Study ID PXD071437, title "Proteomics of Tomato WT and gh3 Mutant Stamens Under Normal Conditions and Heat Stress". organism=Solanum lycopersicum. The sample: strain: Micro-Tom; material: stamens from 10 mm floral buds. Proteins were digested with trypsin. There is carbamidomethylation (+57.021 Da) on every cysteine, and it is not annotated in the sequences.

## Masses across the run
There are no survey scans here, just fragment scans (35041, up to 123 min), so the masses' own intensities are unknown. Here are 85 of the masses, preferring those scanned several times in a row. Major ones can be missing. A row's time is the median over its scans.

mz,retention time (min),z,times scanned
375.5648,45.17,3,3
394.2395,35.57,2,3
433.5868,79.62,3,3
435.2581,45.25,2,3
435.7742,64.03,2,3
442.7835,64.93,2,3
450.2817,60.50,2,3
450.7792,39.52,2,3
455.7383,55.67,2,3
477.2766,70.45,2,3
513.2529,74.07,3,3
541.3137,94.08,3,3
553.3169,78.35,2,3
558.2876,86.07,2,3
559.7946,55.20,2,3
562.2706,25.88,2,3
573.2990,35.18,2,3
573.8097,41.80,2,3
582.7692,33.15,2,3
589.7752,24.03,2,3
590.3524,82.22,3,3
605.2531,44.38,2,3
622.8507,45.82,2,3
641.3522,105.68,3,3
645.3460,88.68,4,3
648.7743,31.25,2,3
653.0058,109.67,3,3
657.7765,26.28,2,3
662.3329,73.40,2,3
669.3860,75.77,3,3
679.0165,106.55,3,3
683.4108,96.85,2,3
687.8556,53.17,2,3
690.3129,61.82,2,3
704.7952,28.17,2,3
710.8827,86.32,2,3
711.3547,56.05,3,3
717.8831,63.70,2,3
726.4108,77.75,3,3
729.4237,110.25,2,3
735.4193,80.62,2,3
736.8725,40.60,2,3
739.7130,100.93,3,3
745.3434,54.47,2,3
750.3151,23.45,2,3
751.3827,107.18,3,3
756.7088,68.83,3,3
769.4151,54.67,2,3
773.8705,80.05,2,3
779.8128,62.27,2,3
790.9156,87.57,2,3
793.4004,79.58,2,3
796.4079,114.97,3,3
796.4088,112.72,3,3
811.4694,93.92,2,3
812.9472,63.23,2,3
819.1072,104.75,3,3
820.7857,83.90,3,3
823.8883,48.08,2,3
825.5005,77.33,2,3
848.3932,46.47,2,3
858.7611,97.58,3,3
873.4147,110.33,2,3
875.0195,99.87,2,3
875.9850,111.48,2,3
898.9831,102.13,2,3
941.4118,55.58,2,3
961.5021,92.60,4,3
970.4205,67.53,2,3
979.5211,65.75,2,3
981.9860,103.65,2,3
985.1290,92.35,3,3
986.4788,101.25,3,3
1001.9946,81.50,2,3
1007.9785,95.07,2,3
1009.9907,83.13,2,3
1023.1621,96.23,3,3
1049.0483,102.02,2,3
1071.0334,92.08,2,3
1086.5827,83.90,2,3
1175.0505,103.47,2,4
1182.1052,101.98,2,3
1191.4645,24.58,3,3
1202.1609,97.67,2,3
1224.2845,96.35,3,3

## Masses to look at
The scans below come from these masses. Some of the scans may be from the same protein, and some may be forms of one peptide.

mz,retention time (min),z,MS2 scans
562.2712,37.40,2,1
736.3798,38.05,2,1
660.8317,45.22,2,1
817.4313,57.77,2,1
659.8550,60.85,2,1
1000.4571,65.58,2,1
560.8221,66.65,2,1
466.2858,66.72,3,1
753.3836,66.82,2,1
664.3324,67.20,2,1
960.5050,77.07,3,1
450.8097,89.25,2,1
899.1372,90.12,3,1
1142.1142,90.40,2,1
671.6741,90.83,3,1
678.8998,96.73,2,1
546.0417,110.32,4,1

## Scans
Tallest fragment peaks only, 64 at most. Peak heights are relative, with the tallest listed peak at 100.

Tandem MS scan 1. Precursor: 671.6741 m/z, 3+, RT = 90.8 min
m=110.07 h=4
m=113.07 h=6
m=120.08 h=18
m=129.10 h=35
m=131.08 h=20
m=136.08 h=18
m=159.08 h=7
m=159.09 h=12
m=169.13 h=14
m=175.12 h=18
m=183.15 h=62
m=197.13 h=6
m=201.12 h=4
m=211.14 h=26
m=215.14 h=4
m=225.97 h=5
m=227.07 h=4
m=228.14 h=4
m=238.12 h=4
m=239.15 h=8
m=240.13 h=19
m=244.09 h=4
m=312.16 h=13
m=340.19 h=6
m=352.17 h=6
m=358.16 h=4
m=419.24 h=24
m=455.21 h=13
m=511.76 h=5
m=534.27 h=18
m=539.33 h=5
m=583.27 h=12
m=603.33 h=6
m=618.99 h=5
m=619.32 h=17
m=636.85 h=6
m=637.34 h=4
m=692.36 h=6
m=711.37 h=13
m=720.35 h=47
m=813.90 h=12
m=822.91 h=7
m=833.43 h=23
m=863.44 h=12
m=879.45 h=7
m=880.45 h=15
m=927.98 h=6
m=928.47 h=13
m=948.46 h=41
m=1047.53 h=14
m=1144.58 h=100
Leading candidate: GTPLEDQKPVDIWDMIR, 99%
Protein: biotin synthase (LOC101247927, A0A3Q7HVL1)
Identified fragments: y9 1144.58 | internal PL-CO 183.15 | y5 720.35 | y7 948.46 | internal PL 211.14 | y3 419.24 | y6 833.43 | a2 131.08 | y1 175.12 | y4 534.27 | internal PV-CO 169.13 | y8 1047.53 | internal PLED 455.21 | internal PLEDQK 711.37 | internal PVD 312.16 | internal PLEDQ 583.27 | imm W 159.09 | y13-H2O^2+ 813.90 | b2 159.08 | y14^2+ 879.45 | y13^2+ 822.91 | internal PLE 340.19 | y10^2+ 636.85 | y11-NH3^2+ 692.36 | internal PV 197.13 | y5-NH3^2+ 352.17 | y15^2+ 927.98 | y15^3+ 618.99 | internal DQ 244.09 | a3 228.14 | b3-H2O 238.12 | internal LED 358.16

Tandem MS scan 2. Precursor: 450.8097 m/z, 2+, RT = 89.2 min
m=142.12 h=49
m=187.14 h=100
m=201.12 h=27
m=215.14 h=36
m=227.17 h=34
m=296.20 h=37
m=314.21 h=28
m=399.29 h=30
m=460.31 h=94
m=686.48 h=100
Leading candidate: ITLISLLK, 60%
Protein: CID domain-containing protein (LOC101266382, A0A3Q7IS80), if the peptide is right
Identified fragments: a2 187.14 | y6 686.48 | y4 460.31 | internal LIS-H2O 296.20 | b2 215.14 | internal LI 227.17 | internal LIS 314.21 | internal IS 201.12

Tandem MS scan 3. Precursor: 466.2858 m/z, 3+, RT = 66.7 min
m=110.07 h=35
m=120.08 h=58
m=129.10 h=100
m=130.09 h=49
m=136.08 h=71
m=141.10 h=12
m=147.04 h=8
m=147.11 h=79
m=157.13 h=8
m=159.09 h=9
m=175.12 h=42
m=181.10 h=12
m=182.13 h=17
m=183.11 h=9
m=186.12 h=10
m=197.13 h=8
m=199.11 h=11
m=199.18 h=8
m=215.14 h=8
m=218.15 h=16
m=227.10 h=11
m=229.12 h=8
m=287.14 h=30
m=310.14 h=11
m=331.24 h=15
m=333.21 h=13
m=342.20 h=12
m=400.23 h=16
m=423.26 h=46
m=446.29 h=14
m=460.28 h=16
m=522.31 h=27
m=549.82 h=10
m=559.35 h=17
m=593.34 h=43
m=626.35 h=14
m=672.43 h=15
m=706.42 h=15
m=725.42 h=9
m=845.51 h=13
Leading candidate: IGKPETVLVELAK, 99%
Protein: Photolyase/cryptochrome alpha/beta domain-containing protein (LOC101245200, A0A3Q7I6Y9)
Identified fragments: y1-H2O 129.10 | y1 147.11 | y1-NH3 130.09 | y2 218.15 | y4 460.28 | y3 331.24 | y6 672.43 | b6 626.35 | internal LVE 342.20 | b3-H2O^2+ 141.10 | y10^2+ 549.82 | b7 725.42

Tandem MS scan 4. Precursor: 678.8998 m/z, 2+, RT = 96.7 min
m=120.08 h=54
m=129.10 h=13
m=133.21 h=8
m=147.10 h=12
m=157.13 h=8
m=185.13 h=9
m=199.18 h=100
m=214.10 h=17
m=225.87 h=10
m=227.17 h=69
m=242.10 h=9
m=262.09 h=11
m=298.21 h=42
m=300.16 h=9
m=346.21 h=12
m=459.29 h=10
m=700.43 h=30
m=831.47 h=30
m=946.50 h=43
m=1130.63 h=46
Leading candidate: LIALDMGALIAGAK, 99%
Protein: Clp R domain-containing protein (LOC101254583, A0A3Q7FQU3)
Identified fragments: a2 199.18 | b2 227.17 | y12 1130.63 | y10 946.50 | b3 298.21 | y8 700.43 | y9 831.47 | y1-H2O 129.10 | y4 346.21 | y5 459.29 | internal IA 185.13 | internal ALD 300.16 | internal IA-CO 157.13

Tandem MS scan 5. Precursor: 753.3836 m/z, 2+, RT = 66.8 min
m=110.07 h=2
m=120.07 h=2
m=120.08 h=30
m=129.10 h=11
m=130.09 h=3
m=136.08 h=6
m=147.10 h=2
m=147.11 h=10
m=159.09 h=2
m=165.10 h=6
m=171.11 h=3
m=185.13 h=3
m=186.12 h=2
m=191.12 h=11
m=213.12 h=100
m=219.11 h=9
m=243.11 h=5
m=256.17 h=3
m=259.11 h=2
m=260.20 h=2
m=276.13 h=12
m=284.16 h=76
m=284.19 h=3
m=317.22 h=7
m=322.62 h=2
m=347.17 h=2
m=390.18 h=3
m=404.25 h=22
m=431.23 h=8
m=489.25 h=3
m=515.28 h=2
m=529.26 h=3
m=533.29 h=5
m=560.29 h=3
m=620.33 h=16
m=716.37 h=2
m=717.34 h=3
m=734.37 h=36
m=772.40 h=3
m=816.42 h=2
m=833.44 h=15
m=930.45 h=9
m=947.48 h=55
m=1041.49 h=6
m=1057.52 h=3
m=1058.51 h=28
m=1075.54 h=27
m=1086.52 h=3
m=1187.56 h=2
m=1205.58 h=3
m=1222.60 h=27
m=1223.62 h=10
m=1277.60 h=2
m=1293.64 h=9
Leading candidate: (ac)-AVAFQNVNSESGLK, 99%
Protein: Translation elongation factor EF1B beta/delta subunit guanine nucleotide exchange domain-containing protein (A0A3Q7EMP9)
Identified fragments: b2 213.12 | b3 284.16 | y9 947.48 | y7 734.37 | imm F 120.08 | y10-NH3 1058.51 | y10 1075.54 | y11 1222.60 | y4 404.25 | y6 620.33 | y8 833.44 | internal FQ 276.13 | y1-H2O 129.10 | internal AF-CO 191.12 | y1 147.11 | y12 1293.64 | internal AF 219.11 | y9-NH3 930.45 | b4 431.23 | y3 317.22 | internal QN 243.11 | y5 533.29 | y7-NH3 717.34 | internal VA 171.11 | y10-H2O^2+ 529.26 | y10-H2O 1057.52 | a3 256.17 | y1-NH3 130.09 | internal FQN 390.18 | b7 772.40 | y11-NH3 1205.58 | a2 185.13 | internal FQNV 489.25 | y5-H2O 515.28 | y2 260.20 | internal AFQ 347.17

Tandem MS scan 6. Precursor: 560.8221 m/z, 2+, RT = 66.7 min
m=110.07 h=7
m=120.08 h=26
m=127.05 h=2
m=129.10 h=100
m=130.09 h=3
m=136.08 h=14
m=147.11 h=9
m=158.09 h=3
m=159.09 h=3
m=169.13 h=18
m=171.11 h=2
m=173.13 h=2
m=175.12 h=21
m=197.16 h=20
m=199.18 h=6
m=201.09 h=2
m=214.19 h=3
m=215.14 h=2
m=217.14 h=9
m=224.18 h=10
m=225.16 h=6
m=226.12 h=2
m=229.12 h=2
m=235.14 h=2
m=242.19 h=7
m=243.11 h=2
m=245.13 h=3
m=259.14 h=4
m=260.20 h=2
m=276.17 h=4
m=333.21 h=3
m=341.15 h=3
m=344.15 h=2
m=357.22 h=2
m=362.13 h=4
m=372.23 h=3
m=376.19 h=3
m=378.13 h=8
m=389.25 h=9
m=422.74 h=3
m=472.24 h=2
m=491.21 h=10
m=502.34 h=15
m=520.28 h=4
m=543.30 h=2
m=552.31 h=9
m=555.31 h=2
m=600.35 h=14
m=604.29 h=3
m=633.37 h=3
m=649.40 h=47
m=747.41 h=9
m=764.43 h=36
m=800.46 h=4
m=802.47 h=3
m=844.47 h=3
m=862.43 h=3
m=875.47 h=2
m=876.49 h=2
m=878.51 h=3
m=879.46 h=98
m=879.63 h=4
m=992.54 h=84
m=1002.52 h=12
Leading candidate: KLDDFLLTR, 99%
Protein: Translation elongation factor EF1B beta/delta subunit guanine nucleotide exchange domain-containing protein (A0A3Q7EMP9)
Identified fragments: y7 879.46 | y8 992.54 | y5 649.40 | y6 764.43 | imm F 120.08 | y1 175.12 | y4 502.34 | b2-H2O 224.18 | internal LDDF 491.21 | precursor-NH3^2+ 552.31 | y3 389.25 | internal DDF 378.13 | b2 242.19 | b2-NH3 225.16 | y2-NH3 259.14 | y2 276.17 | y3-NH3 372.23 | internal DFL 376.19 | a2 214.19 | y1-NH3 158.09 | y7-NH3 862.43 | b4 472.24 | internal LT 215.14 | b3 357.22 | internal LD 229.12 | internal LDD 344.15

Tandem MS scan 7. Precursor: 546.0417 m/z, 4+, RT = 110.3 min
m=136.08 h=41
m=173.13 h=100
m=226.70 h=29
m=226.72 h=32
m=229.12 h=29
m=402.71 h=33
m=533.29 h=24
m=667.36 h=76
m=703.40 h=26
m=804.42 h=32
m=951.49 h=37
Leading candidate: SIYDSPLLDLLFHGAQVHR, 60%
Protein: biotin synthase (LOC101247927, A0A3Q7HVL1), if the peptide is right
Identified fragments: a2 173.13 | y6 667.36 | imm Y 136.08 | y8 951.49 | y7^2+ 402.71 | y7 804.42 | internal LD 229.12 | y12^2+ 703.40

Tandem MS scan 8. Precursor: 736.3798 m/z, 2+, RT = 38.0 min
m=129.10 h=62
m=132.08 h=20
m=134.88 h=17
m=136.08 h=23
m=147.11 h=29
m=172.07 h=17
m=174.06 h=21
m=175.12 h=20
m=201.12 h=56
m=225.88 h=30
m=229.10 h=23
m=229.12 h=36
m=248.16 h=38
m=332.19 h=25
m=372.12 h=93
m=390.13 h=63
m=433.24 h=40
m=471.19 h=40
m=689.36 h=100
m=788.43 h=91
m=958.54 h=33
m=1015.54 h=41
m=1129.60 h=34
Leading candidate: VENNGGLVNAATGQK, 99%
Protein: Clp R domain-containing protein (LOC101254583, A0A3Q7FQU3)
Identified fragments: y7 689.36 | y8 788.43 | y1-H2O 129.10 | a2 201.12 | y11 1015.54 | y4 433.24 | b2 229.12 | y12 1129.60 | y10 958.54 | y1 147.11 | y3 332.19 | internal NN 229.10 | internal NG 172.07

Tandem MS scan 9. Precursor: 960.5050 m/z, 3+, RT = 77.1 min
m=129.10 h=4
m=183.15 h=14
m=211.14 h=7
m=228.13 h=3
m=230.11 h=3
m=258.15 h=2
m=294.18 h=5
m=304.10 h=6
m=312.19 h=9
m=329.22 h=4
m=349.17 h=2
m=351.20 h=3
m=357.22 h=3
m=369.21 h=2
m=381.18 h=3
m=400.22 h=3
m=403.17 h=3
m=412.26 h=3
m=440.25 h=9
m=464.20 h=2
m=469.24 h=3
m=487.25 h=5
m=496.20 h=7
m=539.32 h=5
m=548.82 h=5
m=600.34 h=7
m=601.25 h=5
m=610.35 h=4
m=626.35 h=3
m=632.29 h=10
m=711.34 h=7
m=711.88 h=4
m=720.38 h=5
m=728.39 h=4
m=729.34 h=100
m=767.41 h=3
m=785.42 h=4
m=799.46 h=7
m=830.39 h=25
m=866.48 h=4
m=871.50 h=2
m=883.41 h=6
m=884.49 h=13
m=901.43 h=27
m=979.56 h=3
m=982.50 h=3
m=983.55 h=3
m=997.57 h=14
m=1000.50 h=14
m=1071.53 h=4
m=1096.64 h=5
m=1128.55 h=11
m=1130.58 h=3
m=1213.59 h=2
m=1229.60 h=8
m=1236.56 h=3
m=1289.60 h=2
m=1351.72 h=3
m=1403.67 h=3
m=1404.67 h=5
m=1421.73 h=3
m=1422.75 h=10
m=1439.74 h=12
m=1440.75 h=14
Leading candidate: ISGVSGVGAGVIVEGSAPITGAVATPPADDSK, 99%
Protein: Translation elongation factor EF1B beta/delta subunit guanine nucleotide exchange domain-containing protein (A0A3Q7EMP9)
Identified fragments: y7 729.34 | y9 901.43 | y8 830.39 | y10 1000.50 | b12 997.57 | y15 13C 1440.75 | internal PI-CO 183.15 | b11 884.49 | y15 1439.74 | y12 1128.55 | y6 632.29 | b17-H2O 1422.75 | internal PIT 312.19 | internal PITGA 440.25 | y13 1229.60 | b7 600.34 | y7-H2O 711.34 | internal PI 211.14 | internal PPADD 496.20 | y9-H2O 883.41 | internal PIT-H2O 294.18 | internal PITGAV 539.32 | y15^2+ 720.38 | b13 1096.64 | a4 329.22 | b11-H2O 866.48 | b9 728.39 | b10 785.42 | y1-H2O 129.10 | y11 1071.53 | internal PPAD 381.18 | internal TGA 230.11 | b4 357.22 | internal VGA 228.13 | b10-H2O 767.41 | y15-H2O 1421.73 | b16-H2O 1351.72 | b12-H2O 979.56 | y4 464.20 | internal SAPI 369.21 | y3 349.17 | b3 258.15

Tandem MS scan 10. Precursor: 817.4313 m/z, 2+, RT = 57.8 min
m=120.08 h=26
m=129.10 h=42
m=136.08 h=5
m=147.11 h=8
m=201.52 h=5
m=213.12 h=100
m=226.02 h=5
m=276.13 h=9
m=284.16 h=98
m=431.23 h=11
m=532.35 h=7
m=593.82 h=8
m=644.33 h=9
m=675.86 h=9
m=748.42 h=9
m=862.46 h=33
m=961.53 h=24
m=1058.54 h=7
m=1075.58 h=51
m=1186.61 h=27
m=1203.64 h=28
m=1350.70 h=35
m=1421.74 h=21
Compared with scan 5, the neutral mass is about 128.10 Da heavier. Recurring here: scan 5's b2, b3, b4 and y1. Shifted by that mass: scan 5's y4 to 532.35 (y5 here), y6 to 748.42 (y7 here), y7 to 862.46 (y8 here), y8 to 961.53 (y9 here), y9 to 1075.58 (y10 here).
Leading candidate: (ac)-AVAFQNVNSESGLKK, 99%
Protein: Translation elongation factor EF1B beta/delta subunit guanine nucleotide exchange domain-containing protein (A0A3Q7EMP9)
Identified fragments: b2 213.12 | b3 284.16 | y10 1075.58 | y1-H2O 129.10 | y12 1350.70 | y8 862.46 | y11 1203.64 | y11-NH3 1186.61 | imm F 120.08 | y9 961.53 | y13 1421.74 | b4 431.23 | y7 748.42 | internal FQ 276.13 | y12^2+ 675.86 | y11-NH3^2+ 593.82 | y1 147.11 | y5 532.35 | y10-NH3 1058.54

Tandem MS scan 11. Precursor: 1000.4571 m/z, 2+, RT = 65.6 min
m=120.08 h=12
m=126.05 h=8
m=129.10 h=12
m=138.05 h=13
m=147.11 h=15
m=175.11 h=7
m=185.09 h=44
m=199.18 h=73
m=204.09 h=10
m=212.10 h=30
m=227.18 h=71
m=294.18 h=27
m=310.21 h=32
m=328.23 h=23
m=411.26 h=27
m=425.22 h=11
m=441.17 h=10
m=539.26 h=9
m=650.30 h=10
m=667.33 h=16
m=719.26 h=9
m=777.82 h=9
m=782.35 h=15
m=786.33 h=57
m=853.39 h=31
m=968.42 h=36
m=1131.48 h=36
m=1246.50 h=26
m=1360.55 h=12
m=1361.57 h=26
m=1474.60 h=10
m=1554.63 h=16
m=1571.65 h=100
Leading candidate: LLTTPNNDYDADQNMFK, 99%
Protein: biotin synthase (LOC101247927, A0A3Q7HVL1)
Identified fragments: y13 1571.65 | a2 199.18 | b2 227.18 | y13^2+ 786.33 | y8 968.42 | y9 1131.48 | b3-H2O 310.21 | y7 853.39 | internal PN 212.10 | y2 294.18 | b4-H2O 411.26 | y10 1246.50 | b3 328.23 | y13-NH3 1554.63 | y5 667.33 | y6 782.35 | y1 147.11 | y1-H2O 129.10 | imm F 120.08 | y11 1360.55 | y3 425.22 | y12 1474.60 | y5-NH3 650.30 | internal PNND 441.17 | y4 539.26 | y13-NH3^2+ 777.82

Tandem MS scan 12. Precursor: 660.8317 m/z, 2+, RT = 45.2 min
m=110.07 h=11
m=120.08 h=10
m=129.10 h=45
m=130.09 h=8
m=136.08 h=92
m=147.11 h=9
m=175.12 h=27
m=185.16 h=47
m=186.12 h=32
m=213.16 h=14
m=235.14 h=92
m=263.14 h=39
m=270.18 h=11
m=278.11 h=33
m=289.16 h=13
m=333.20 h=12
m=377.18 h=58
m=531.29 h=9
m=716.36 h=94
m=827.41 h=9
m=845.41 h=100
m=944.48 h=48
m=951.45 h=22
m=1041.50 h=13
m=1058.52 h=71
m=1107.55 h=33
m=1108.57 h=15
Leading candidate: VYNVEGQIENR, 99%
Protein: MSP domain-containing protein (A0A3Q7HLV7)
Identified fragments: y7 845.41 | y6 716.36 | a2 235.14 | imm Y 136.08 | y9 1058.52 | b3 377.18 | y8 944.48 | b2 263.14 | internal YN 278.11 | y1 175.12 | y9-NH3 1041.50 | y2 289.16 | y7-H2O 827.41 | y4 531.29

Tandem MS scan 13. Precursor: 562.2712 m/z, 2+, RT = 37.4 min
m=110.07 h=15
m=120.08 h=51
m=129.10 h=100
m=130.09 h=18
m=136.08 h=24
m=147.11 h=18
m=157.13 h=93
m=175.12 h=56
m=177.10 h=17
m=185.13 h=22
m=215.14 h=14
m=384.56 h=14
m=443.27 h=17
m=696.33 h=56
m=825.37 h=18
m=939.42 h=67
Leading candidate: ALNEGSTFER, 90%
Protein: MSP domain-containing protein (A0A3Q7HLV7)
Identified fragments: a2 157.13 | y8 939.42 | y6 696.33 | y1 175.12 | imm F 120.08 | b2 185.13 | y7 825.37

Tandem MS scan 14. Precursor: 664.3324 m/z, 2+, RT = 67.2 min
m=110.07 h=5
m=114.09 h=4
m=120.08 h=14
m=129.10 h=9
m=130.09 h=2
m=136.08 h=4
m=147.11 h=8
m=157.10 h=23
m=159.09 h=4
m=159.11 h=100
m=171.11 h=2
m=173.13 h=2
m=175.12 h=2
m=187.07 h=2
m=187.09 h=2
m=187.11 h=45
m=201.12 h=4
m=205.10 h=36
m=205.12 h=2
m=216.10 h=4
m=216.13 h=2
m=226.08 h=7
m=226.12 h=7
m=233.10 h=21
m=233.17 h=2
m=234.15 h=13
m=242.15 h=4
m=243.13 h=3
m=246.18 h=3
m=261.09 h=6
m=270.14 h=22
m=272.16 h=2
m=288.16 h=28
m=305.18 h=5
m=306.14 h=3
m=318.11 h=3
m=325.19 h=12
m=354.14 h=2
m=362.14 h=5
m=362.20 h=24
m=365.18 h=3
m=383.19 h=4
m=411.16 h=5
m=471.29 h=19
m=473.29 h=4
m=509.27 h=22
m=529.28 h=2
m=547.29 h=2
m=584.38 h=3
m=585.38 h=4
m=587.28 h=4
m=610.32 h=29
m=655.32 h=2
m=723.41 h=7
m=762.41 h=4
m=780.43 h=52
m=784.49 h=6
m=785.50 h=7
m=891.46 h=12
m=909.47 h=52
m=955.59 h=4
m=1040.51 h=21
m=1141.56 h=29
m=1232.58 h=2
Leading candidate: SVTMEGLTFGASK, 99%
Protein: Translation elongation factor EF1B beta/delta subunit guanine nucleotide exchange domain-containing protein (A0A3Q7EMP9)
Identified fragments: a2 159.11 | y8 780.43 | y9 909.47 | b2 187.11 | internal TM-CO 205.10 | y11 1141.56 | y6 610.32 | b3 288.16 | y4 362.20 | b3-H2O 270.14 | y5 509.27 | internal TM 233.10 | y10 1040.51 | imm F 120.08 | y2 234.15 | y9-H2O 891.46 | y1-H2O 129.10 | y1 147.11 | y7 723.41 | internal ME 261.09 | y3 305.18 | internal TME 362.14 | y8-H2O 762.41 | internal VT 201.12 | internal GAS 216.10 | internal MEG 318.11 | internal TFG 306.14 | internal GL 171.11 | y2-H2O 216.13 | internal VT-CO 173.13 | precursor-H2O^2+ 655.32 | internal GLT 272.16 | internal EG 187.07 | y1-NH3 130.09

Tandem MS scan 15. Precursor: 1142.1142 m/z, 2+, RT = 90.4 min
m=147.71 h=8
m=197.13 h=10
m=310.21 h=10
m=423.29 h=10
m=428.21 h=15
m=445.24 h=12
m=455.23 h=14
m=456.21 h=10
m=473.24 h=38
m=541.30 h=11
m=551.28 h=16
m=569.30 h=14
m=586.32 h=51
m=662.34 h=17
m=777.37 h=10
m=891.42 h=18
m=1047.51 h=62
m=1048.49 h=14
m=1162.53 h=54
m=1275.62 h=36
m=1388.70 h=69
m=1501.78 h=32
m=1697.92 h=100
Leading candidate: unidentified

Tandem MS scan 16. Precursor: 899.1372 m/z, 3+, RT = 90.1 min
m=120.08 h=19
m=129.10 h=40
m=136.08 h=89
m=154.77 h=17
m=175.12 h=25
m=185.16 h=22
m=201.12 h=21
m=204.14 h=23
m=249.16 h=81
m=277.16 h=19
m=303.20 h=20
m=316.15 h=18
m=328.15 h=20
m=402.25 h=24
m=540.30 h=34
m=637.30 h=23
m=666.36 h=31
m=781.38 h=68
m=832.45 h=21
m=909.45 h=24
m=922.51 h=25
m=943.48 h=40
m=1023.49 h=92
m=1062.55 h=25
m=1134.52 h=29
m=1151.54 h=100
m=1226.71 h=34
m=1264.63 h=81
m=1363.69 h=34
Leading candidate: YIPETLVSTSQIVLQNQDTYNLR, 90%
Protein: MSP domain-containing protein (A0A3Q7HLV7)
Identified fragments: y9 1151.54 | y8 1023.49 | imm Y 136.08 | a2 249.16 | y10 1264.63 | y6 781.38 | y11 1363.69 | internal PETLV 540.30 | y5 666.36 | y9-NH3 1134.52 | y1 175.12 | y3 402.25 | y7 909.45 | b2 277.16

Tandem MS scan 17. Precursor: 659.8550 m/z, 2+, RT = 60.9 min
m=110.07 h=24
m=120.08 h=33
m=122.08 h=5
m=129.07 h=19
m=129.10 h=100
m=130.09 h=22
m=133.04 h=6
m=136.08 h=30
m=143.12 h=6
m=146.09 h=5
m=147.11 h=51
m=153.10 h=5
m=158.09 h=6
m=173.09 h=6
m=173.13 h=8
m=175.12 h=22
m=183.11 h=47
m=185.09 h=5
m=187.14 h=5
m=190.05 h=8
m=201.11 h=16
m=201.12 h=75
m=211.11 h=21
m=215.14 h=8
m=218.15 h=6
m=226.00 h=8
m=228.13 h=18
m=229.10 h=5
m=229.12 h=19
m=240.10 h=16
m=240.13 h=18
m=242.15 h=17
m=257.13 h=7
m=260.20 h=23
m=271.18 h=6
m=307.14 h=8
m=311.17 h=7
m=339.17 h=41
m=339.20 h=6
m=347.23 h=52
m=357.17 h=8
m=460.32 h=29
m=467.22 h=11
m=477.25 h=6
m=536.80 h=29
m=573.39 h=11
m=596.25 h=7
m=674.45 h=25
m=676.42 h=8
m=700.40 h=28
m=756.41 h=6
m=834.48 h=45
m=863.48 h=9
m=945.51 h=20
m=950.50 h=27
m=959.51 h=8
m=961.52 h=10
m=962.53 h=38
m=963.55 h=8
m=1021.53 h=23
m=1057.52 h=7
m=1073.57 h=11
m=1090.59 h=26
Leading candidate: EVQQCTLLSIK, 99%
Protein: biotin synthase (LOC101247927, A0A3Q7HVL1)
Identified fragments: y1-H2O 129.10 | a2 201.12 | y3 347.23 | y1 147.11 | y7 834.48 | b3-H2O 339.17 | y8 962.53 | y9-H2O^2+ 536.80 | y4 460.32 | y9 1090.59 | y6 674.45 | y2 260.20 | y1-NH3 130.09 | b2-H2O 211.11 | y8-NH3 945.51 | b2 229.12 | internal VQ 228.13 | y5 573.39 | y9-NH3 1073.57 | b4-H2O 467.22 | internal TL 215.14 | b3 357.17 | internal QQ 257.13 | imm C(cam) 133.04 | internal TL-CO 187.14

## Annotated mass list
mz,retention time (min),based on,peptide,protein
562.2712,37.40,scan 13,ALNEGSTFER,MSP domain-containing protein (A0A3Q7HLV7)
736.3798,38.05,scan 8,VENNGGLVNAATGQK,Clp R domain-containing protein (A0A3Q7FQU3)
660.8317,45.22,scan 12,VYNVEGQIENR,MSP domain-containing protein (A0A3Q7HLV7)
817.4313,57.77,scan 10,(ac)-AVAFQNVNSESGLKK,Translation elongation factor EF1B beta/delta subunit guanine nucleotide exchange domain-containing protein (A0A3Q7EMP9)
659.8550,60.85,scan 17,EVQQCTLLSIK,biotin synthase (A0A3Q7HVL1)
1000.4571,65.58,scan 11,LLTTPNNDYDADQNMFK,biotin synthase (A0A3Q7HVL1)
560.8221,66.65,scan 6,KLDDFLLTR,Translation elongation factor EF1B beta/delta subunit guanine nucleotide exchange domain-containing protein (A0A3Q7EMP9)
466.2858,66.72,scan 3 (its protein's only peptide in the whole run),IGKPETVLVELAK,Photolyase/cryptochrome alpha/beta domain-containing protein (A0A3Q7I6Y9) (rests on one peptide)
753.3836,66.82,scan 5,(ac)-AVAFQNVNSESGLK,Translation elongation factor EF1B beta/delta subunit guanine nucleotide exchange domain-containing protein (A0A3Q7EMP9)
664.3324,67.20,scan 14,SVTMEGLTFGASK,Translation elongation factor EF1B beta/delta subunit guanine nucleotide exchange domain-containing protein (A0A3Q7EMP9)
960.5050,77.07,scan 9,ISGVSGVGAGVIVEGSAPITGAVATPPADDSK,Translation elongation factor EF1B beta/delta subunit guanine nucleotide exchange domain-containing protein (A0A3Q7EMP9)
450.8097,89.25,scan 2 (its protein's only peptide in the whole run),ITLISLLK (uncertain),"CID domain-containing protein (A0A3Q7IS80), if the peptide is right (rests on one peptide)"
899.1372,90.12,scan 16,YIPETLVSTSQIVLQNQDTYNLR,MSP domain-containing protein (A0A3Q7HLV7)
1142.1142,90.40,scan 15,unknown,-
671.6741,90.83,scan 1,GTPLEDQKPVDIWDMIR,biotin synthase (A0A3Q7HVL1)
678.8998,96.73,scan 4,LIALDMGALIAGAK,Clp R domain-containing protein (A0A3Q7FQU3)
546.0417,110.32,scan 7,SIYDSPLLDLLFHGAQVHR (uncertain),"biotin synthase (A0A3Q7HVL1), if the peptide is right"

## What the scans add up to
- Scans 1, 11 and 17: 3 peptides of biotin synthase (LOC101247927, A0A3Q7HVL1). These scans cover residues 80-90, 272-288 and 333-349 of its 376 residues. Scan 7 may belong here too.
- Scans 4 and 8: 2 peptides of Clp R domain-containing protein (LOC101254583, A0A3Q7FQU3). These scans cover residues 239-252 and 861-875 of its 911 residues.
- Scans 5, 6, 9, 10 and 14: 5 peptides of Translation elongation factor EF1B beta/delta subunit guanine nucleotide exchange domain-containing protein (A0A3Q7EMP9). These scans cover residues 2-24, 67-98 and 168-180 of its 241 residues.
- Scans 12, 13 and 16: 3 peptides of MSP domain-containing protein (A0A3Q7HLV7). These scans cover residues 391-401, 669-678 and 991-1013 of its 1175 residues.